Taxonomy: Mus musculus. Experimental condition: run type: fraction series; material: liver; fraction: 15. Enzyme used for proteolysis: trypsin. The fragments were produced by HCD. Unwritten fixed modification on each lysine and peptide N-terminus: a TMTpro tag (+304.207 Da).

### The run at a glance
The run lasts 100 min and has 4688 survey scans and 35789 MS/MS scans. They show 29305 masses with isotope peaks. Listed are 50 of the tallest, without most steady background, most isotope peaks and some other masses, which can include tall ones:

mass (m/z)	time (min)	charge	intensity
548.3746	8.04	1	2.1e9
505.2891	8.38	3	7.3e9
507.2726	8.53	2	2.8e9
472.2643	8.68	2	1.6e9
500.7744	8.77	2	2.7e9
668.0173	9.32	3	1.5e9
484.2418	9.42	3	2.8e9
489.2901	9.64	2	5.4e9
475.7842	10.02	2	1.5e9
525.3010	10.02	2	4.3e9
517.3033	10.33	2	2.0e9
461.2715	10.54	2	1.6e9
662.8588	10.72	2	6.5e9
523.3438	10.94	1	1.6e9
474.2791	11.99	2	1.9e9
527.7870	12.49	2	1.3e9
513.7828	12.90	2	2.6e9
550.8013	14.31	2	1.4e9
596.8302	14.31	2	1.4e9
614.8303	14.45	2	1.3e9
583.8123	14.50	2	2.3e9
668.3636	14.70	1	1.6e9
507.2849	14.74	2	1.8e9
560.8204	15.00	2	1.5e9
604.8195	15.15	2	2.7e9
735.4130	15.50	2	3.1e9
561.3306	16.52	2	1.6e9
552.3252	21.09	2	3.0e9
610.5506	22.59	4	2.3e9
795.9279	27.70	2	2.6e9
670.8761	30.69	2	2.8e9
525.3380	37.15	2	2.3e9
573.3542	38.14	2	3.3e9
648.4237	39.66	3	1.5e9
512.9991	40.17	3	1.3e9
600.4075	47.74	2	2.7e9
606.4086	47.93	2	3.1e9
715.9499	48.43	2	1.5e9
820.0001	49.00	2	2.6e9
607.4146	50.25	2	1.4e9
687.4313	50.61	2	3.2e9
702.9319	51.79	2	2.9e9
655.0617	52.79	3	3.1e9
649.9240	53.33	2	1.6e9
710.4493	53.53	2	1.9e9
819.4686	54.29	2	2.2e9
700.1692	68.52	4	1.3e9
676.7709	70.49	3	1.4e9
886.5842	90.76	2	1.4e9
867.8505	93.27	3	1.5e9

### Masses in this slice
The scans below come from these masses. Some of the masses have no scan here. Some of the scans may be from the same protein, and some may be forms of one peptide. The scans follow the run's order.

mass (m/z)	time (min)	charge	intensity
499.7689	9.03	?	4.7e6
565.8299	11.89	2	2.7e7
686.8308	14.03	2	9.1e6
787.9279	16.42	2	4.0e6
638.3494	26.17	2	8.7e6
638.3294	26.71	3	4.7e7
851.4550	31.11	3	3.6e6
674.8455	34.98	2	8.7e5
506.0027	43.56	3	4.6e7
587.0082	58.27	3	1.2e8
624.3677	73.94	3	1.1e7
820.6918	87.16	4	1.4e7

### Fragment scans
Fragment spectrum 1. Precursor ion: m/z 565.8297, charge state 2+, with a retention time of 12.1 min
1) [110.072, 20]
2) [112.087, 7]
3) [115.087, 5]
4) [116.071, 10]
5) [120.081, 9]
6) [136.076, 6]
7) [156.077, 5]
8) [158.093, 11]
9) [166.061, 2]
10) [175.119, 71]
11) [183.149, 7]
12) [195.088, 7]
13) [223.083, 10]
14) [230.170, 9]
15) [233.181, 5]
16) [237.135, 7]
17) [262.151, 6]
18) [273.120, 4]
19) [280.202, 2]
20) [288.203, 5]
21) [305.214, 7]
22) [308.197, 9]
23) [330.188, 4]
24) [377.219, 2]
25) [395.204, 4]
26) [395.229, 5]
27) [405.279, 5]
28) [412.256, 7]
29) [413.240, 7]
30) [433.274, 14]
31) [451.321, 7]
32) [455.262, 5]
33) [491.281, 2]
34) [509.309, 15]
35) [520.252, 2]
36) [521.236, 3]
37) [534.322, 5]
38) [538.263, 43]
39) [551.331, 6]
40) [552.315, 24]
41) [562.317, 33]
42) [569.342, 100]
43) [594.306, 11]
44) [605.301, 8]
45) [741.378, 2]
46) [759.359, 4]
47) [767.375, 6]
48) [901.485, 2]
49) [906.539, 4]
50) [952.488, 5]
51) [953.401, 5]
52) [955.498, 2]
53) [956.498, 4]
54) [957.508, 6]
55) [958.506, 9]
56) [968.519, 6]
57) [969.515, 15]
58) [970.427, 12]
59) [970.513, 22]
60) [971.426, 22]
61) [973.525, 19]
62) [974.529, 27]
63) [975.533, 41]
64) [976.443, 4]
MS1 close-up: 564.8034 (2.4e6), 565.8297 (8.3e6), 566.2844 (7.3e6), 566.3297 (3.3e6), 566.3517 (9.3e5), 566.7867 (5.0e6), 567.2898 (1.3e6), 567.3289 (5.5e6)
Suggested sequence: QEPPISR
Match probability: 90%
Source protein: Alsin (Als2, Q920R0)
Peak assignments:
175.12  y1
262.15  y2
569.34  y5
433.27  b1
562.32  b2
158.09  y1-NH3
455.26  y4-NH3
551.33  y5-H2O
552.32  y5-NH3
405.28  a1
534.32  a2
308.20  internal-PPI
395.23  internal-PPIS
112.09  imm. R-NH3
305.21  whole tag

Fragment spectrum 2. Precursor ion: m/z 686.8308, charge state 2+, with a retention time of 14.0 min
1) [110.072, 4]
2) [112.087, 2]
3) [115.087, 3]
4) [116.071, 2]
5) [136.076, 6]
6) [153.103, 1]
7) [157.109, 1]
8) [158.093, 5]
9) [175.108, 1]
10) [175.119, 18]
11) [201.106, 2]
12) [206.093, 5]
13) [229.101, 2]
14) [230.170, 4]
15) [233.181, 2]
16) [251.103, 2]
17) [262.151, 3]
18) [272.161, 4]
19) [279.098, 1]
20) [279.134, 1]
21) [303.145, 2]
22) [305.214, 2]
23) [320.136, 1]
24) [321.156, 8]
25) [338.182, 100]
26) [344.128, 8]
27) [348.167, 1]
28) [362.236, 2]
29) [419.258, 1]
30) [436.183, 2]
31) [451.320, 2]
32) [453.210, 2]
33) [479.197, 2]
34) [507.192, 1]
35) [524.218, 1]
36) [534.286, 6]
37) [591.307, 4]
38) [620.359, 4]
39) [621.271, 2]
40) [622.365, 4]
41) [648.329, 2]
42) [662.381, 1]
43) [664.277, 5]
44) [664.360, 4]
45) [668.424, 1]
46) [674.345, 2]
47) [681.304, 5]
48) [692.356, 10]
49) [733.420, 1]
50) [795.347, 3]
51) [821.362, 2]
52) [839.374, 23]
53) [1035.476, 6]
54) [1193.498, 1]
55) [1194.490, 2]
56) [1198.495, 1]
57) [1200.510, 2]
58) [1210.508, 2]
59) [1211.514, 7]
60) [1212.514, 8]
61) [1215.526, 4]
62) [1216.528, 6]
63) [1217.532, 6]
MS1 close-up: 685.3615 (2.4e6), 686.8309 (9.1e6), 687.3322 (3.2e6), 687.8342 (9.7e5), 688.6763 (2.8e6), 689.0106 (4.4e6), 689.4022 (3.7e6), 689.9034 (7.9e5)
Suggested sequence: GGDGTPMDYR
Match probability: 99%
Source protein: RNA binding motif protein 6 (Rbm6, S4R1W5)
Peak assignments:
175.12  y1
338.18  y2
453.21  y3
681.30  y5
839.37  y7
362.24  b1
419.26  b2
534.29  b3
591.31  b4
692.36  b5
1035.48  b8
157.11  y1-H2O
158.09  y1-NH3
321.16  y2-NH3
436.18  y3-NH3
664.28  y5-NH3
821.36  y7-H2O
674.35  b5-H2O
664.36  a5
201.11  internal-PM-CO
229.10  internal-PM
251.10  internal-DY-CO
279.10  internal-DY
344.13  internal-PMD
507.19  internal-PMDY
112.09  imm. R-NH3
136.08  imm. Y
305.21  whole tag

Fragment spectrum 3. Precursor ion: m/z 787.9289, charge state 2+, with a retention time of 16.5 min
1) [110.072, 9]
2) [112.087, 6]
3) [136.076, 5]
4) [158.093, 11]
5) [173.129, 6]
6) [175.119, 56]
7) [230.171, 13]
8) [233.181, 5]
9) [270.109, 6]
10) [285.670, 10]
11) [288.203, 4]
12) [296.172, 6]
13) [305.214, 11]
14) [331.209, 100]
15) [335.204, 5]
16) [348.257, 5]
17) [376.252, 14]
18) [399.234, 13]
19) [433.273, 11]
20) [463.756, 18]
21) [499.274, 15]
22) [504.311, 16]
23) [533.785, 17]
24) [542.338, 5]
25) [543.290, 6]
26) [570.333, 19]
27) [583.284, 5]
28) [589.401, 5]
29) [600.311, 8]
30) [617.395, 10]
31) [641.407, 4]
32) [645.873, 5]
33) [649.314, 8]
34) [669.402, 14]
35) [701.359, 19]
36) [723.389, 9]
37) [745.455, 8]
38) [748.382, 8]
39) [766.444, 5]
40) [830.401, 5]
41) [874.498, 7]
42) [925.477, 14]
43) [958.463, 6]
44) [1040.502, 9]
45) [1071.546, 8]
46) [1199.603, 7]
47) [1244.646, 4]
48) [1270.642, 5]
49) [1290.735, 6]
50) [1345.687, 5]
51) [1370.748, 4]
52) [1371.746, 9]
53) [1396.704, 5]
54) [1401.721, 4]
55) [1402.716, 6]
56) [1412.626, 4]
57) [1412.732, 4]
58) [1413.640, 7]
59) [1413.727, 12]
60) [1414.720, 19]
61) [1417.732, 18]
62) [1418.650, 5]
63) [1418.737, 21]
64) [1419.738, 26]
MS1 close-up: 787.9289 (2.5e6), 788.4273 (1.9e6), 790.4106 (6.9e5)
Suggested sequence: AQLQETGPDGVR
Match probability: 99%
Source protein: Sterol 26-hydroxylase, mitochondrial (Cyp27a1, Q9DBG1)
Peak assignments:
175.12  y1
331.21  y3
543.29  y5
600.31  y6
701.36  y7
830.40  y8
958.46  y9
1071.55  y10
1199.60  y11
376.25  b1
504.31  b2
617.40  b3
745.46  b4
874.50  b5
1244.65  b9
158.09  y1-NH3
583.28  y6-NH3
348.26  a1
589.40  a3
270.11  internal-GPD
112.09  imm. R-NH3
305.21  whole tag
Likely co-fragmented peptide: NDDVINSSSYR (2+), giving b3 649.31, b4 748.38, y8 925.48, y9 1040.50

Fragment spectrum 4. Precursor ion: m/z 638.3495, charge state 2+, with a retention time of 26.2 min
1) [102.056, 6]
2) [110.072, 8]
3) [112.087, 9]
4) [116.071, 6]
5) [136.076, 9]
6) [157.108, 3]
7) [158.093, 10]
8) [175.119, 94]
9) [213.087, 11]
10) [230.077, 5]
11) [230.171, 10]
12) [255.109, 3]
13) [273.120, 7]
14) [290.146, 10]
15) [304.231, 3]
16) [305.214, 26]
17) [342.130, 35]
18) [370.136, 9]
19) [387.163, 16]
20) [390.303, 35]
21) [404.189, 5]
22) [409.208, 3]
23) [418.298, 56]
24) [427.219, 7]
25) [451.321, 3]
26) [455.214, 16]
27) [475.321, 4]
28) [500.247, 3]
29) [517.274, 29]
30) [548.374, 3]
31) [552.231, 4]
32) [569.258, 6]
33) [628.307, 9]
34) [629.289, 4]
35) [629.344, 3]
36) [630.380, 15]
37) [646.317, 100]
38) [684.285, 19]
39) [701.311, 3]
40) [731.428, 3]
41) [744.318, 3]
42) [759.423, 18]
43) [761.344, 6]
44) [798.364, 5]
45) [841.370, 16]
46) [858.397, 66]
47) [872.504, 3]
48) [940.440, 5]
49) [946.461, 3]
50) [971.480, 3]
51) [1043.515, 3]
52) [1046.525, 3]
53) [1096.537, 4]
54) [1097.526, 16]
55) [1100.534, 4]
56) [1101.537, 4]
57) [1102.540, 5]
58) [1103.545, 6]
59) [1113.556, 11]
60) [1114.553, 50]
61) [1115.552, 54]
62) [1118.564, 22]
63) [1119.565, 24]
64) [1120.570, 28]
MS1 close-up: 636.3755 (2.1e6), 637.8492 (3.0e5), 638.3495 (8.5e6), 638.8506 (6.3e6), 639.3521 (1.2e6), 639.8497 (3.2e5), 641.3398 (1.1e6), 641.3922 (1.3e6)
Suggested sequence: IPDEINDR
Match probability: 99%
Source protein: Programmed cell death protein 10 (Pdcd10, Q8VE70)
Peak assignments:
175.12  y1
290.15  y2
404.19  y3
517.27  y4
646.32  y5
761.34  y6
858.40  y7
418.30  b1
630.38  b3
759.42  b4
872.50  b5
157.11  y1-H2O
158.09  y1-NH3
273.12  y2-NH3
387.16  y3-NH3
500.25  y4-NH3
628.31  y5-H2O
629.29  y5-NH3
744.32  y6-NH3
841.37  y7-NH3
390.30  a1
731.43  a4
629.34  precursor-H2O 2+
213.09  internal-PD
230.08  internal-ND
342.13  internal-PDE
455.21  internal-PDEI
569.26  internal-PDEIN
684.29  internal-PDEIND
102.06  imm. E
112.09  imm. R-NH3
305.21  whole tag

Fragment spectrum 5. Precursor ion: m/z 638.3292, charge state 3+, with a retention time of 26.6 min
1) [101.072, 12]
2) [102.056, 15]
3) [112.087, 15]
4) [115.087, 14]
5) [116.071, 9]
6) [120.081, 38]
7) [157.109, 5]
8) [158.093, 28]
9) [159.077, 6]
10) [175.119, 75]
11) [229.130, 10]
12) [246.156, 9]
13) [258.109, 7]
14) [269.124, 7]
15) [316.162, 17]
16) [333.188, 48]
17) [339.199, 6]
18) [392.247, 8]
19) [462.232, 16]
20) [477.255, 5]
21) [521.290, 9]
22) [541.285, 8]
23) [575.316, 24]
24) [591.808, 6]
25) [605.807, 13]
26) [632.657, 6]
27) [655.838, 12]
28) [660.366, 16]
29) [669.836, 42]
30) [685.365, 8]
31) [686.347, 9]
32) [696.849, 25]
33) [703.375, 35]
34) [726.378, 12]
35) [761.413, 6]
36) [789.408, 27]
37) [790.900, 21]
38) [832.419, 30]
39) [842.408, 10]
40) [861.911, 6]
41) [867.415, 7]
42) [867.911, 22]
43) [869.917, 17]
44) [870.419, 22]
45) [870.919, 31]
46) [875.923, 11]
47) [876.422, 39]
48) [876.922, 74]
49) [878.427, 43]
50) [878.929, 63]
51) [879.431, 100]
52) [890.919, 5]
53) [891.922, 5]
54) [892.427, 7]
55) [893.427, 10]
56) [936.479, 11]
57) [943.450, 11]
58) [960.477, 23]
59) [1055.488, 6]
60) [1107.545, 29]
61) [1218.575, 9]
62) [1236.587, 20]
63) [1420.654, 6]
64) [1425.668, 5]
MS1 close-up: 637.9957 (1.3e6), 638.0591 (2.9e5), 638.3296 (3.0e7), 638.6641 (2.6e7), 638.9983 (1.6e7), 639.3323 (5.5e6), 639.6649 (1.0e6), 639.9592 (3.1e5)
Suggested sequence: SEREFQEQLESAR
Match probability: 99%
Source protein: Methylcrotonoyl-CoA carboxylase subunit alpha, mitochondrial (Mccc1, Q99MR8)
Peak assignments:
175.12  y1
246.16  y2
333.19  y3
462.23  y4
575.32  y5
703.38  y6
832.42  y7
960.48  y8
1107.55  y9
1236.59  y10
696.85  y11 2+
392.25  b1
521.29  b2
339.20  b3 2+
477.26  b5 2+
541.29  b6 2+
605.81  b7 2+
669.84  b8 2+
726.38  b9 2+
790.90  b10 2+
157.11  y1-H2O
158.09  y1-NH3
229.13  y2-NH3
316.16  y3-NH3
685.37  y6-H2O
686.35  y6-NH3
943.45  y8-NH3
1218.58  y10-H2O
660.37  b3-NH3
789.41  b4-NH3
936.48  b5-NH3
632.66  precursor-NH3 3+
159.08  internal-SA
258.11  internal-QE
101.07  imm. Q
102.06  imm. E
112.09  imm. R-NH3
120.08  imm. F

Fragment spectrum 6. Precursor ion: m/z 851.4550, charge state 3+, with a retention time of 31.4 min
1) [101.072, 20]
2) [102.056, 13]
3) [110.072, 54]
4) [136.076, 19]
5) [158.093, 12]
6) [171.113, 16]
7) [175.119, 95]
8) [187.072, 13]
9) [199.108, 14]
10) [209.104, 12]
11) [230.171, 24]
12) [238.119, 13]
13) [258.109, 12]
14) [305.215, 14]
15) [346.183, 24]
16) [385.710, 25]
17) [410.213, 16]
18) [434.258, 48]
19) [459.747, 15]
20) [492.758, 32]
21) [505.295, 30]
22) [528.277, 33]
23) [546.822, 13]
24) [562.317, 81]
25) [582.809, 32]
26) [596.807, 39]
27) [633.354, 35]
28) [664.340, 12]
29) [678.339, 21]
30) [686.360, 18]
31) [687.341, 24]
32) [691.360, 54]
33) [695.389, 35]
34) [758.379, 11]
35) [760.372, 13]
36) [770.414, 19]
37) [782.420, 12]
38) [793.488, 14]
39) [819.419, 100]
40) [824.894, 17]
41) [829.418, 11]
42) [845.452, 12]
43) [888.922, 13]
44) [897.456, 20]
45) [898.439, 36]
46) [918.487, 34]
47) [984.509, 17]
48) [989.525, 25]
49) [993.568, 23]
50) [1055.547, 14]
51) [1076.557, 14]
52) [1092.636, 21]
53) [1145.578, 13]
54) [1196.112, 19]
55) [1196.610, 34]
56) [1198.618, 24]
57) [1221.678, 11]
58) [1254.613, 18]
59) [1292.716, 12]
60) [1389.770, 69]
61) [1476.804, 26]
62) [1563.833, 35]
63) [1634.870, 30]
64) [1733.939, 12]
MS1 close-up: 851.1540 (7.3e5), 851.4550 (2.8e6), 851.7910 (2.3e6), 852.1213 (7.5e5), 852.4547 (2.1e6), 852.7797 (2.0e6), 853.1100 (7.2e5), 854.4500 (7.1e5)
Suggested sequence: EAGEQVASSPAEVAEKADR
Match probability: 99%
Source protein: 3-hydroxyisobutyrate dehydrogenase, mitochondrial (Hibadh, Q99L13)
Peak assignments:
175.12  y1
793.49  y4
993.57  y6
1092.64  y7
546.82  y7 2+
1221.68  y8
1292.72  y9
1389.77  y10
695.39  y10 2+
1476.80  y11
1563.83  y12
782.42  y12 2+
1634.87  y13
1733.94  y14
434.26  b1
505.30  b2
562.32  b3
691.36  b4
819.42  b5
918.49  b6
989.53  b7
1076.56  b8
158.09  y1-NH3
1145.58  b9-H2O
845.45  precursor-H2O 3+
171.11  internal-VA
187.07  internal-GE
258.11  internal-EQ
101.07  imm. Q
102.06  imm. E
305.22  whole tag

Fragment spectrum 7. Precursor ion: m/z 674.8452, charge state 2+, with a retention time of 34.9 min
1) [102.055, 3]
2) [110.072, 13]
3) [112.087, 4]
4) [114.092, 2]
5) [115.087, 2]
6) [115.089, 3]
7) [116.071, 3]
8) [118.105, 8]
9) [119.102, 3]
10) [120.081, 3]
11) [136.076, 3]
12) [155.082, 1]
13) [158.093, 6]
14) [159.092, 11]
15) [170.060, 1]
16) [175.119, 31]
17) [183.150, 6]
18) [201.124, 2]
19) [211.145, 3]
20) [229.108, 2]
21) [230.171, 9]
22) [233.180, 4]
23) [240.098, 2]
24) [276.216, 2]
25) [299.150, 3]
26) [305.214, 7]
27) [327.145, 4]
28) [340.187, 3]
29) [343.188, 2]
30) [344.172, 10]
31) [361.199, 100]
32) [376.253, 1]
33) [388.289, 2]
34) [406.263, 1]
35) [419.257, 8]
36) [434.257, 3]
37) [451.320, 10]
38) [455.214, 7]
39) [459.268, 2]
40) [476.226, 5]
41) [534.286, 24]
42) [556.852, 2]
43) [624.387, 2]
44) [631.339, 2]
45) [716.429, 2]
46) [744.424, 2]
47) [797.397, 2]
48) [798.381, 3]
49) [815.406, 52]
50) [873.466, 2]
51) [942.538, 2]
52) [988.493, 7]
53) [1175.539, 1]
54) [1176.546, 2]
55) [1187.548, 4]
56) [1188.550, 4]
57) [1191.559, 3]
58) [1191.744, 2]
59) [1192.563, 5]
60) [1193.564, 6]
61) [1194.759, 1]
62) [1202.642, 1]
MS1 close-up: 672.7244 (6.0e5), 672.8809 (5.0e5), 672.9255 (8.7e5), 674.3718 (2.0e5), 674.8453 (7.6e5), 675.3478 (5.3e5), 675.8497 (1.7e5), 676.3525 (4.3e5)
Suggested sequence: NDPIEDWR
Match probability: 99%
Source protein: Glucokinase regulatory protein (Gckr, Q91X44)
Peak assignments:
175.12  y1
361.20  y2
476.23  y3
815.41  y6
419.26  b1
534.29  b2
631.34  b3
744.42  b4
873.47  b5
988.49  b6
158.09  y1-NH3
343.19  y2-H2O
344.17  y2-NH3
797.40  y6-H2O
798.38  y6-NH3
716.43  a4
183.15  internal-PI-CO
211.15  internal-PI
340.19  internal-PIE
455.21  internal-DPIE
102.06  imm. E
112.09  imm. R-NH3
159.09  imm. W
305.21  whole tag

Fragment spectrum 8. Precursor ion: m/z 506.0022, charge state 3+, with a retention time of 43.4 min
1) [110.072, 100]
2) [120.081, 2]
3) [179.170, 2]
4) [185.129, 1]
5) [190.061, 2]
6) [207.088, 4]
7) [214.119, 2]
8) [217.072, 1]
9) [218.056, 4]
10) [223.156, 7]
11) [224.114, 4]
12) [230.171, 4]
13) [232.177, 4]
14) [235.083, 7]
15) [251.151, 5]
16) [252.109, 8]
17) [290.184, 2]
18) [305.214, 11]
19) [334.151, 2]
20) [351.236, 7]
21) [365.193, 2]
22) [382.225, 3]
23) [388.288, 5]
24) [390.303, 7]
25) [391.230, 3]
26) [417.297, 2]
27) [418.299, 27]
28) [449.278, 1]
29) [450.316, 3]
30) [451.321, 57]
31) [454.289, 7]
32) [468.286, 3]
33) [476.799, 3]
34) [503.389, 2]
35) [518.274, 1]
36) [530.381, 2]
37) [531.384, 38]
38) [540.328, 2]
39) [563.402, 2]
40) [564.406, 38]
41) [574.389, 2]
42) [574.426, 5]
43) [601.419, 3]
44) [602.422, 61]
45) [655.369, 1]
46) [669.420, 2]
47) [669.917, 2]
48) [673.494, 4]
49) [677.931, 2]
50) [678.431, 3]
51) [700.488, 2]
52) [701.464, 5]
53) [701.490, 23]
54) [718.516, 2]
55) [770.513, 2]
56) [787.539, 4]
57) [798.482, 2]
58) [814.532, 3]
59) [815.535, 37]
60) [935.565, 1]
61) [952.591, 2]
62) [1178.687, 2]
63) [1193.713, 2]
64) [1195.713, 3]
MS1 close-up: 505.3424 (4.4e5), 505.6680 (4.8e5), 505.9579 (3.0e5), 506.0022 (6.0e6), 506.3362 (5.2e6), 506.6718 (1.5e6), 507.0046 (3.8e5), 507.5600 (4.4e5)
Suggested sequence: LLAVNHLK
Match probability: 99%
Source protein: HEAT repeat-containing protein 1 (Heatr1, G3X9B1)
Peak assignments:
451.32  y1
564.41  y2
701.46  y3
351.24  y3 2+
418.30  b1
531.38  b2
602.42  b3
701.49  b4
815.54  b5
952.59  b6
476.80  b6 2+
798.48  y4-NH3
449.28  y5-NH3 2+
935.57  b6-NH3
468.29  b6-NH3 2+
390.30  a1
503.39  a2
574.43  a3
673.49  a4
787.54  a5
185.13  internal-LA
214.12  internal-VN
223.16  internal-HL-CO
224.11  internal-NH-CO
251.15  internal-HL
252.11  internal-NH
365.19  internal-NHL
110.07  imm. H
305.21  whole tag

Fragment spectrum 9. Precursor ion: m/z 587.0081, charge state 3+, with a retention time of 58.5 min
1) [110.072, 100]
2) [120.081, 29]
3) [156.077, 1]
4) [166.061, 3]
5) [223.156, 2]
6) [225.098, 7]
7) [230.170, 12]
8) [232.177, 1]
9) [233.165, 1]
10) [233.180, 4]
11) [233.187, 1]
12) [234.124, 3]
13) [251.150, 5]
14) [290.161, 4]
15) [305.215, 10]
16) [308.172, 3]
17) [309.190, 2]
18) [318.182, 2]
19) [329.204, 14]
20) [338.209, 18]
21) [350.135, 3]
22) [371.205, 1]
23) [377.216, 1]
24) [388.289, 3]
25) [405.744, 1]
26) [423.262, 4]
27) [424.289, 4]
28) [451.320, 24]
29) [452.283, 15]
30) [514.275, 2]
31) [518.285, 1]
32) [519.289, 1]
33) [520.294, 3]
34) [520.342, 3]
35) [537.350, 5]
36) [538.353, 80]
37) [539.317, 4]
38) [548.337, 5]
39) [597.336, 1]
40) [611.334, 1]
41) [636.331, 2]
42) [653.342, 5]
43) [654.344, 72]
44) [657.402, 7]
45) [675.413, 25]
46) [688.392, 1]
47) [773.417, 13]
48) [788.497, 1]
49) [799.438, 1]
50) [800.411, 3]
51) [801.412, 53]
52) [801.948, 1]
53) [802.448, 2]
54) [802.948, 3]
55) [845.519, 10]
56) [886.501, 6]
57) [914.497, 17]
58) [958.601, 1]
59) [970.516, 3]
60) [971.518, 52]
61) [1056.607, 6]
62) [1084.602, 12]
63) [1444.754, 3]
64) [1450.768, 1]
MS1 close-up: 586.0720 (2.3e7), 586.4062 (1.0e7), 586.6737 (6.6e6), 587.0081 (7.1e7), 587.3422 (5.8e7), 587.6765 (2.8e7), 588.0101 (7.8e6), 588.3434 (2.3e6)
Suggested sequence: FSDFLGLHSK
Match probability: 99%
Source protein: Sorting nexin-2 (Snx2, Q9CWK8)
Peak assignments:
451.32  y1
538.35  y2
675.41  y3
338.21  y3 2+
788.50  y4
845.52  y5
423.26  y5 2+
958.60  y6
452.28  b1
539.32  b2
654.34  b3
801.41  b4
914.50  b5
971.52  b6
1084.60  b7
611.33  b8 2+
520.34  y2-H2O
657.40  y3-H2O
329.20  y3-H2O 2+
636.33  b3-H2O
424.29  a1
773.42  a4
886.50  a5
1056.61  a7
223.16  internal-LH-CO
225.10  internal-HS
251.15  internal-LH
308.17  internal-GLH
318.18  internal-FLG
350.14  internal-SDF
110.07  imm. H
120.08  imm. F
305.22  whole tag

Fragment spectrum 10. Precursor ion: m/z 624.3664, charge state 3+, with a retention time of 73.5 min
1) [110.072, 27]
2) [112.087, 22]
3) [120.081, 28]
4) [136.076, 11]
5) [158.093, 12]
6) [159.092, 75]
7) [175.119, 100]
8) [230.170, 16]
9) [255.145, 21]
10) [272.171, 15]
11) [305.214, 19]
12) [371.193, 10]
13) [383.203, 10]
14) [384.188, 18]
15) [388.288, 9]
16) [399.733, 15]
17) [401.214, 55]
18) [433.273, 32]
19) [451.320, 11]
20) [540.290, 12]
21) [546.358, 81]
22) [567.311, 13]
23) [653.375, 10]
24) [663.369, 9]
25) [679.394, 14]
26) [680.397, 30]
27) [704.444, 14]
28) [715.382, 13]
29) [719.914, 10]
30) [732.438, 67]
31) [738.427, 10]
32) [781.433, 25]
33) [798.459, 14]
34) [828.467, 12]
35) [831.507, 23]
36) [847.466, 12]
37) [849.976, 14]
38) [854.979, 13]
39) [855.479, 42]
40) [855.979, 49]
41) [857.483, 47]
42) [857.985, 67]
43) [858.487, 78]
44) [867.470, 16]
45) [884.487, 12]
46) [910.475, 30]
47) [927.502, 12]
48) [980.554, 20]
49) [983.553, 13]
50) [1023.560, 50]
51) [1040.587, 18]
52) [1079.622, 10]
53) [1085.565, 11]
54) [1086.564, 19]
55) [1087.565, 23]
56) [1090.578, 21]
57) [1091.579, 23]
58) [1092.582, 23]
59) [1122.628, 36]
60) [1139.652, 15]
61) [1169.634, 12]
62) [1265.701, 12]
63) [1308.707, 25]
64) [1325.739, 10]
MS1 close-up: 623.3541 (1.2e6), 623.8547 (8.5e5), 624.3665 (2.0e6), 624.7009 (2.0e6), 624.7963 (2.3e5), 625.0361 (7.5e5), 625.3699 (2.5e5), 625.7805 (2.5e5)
Suggested sequence: GALWVLEQLRPER
Match probability: 99%
Source protein: Endonuclease G, mitochondrial (Endog, O08600)
Peak assignments:
175.12  y1
401.21  y3
798.46  y6
399.73  y6 2+
927.50  y7
1040.59  y8
1139.65  y9
1325.74  y10
663.37  y10 2+
719.91  y11 2+
433.27  b2
546.36  b3
732.44  b4
831.51  b5
158.09  y1-NH3
383.20  y3-H2O
384.19  y3-NH3
540.29  y4-NH3
653.38  y5-NH3
781.43  y6-NH3
910.48  y7-NH3
1023.56  y8-NH3
1122.63  y9-NH3
1308.71  y10-NH3
704.44  a4
371.19  internal-LEQ
112.09  imm. R-NH3
159.09  imm. W
305.21  whole tag

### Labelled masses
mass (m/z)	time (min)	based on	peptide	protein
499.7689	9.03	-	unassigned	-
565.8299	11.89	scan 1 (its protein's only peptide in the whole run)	QEPPISR	Als2 (rests on one peptide)
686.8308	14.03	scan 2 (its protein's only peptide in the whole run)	GGDGTPMDYR	Rbm6 (rests on one peptide)
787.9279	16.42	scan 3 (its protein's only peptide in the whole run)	AQLQETGPDGVR	Cyp27a1 (rests on one peptide)
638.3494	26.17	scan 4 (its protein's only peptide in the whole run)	IPDEINDR	Pdcd10 (rests on one peptide)
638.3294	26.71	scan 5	SEREFQEQLESAR	Mccc1
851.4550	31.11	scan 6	EAGEQVASSPAEVAEKADR	Hibadh
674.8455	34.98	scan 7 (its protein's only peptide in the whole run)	NDPIEDWR	Gckr (rests on one peptide)
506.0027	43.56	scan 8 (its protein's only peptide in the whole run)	LLAVNHLK	Heatr1 (rests on one peptide)
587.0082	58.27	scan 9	FSDFLGLHSK	Snx2
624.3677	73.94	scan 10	GALWVLEQLRPER	Endog
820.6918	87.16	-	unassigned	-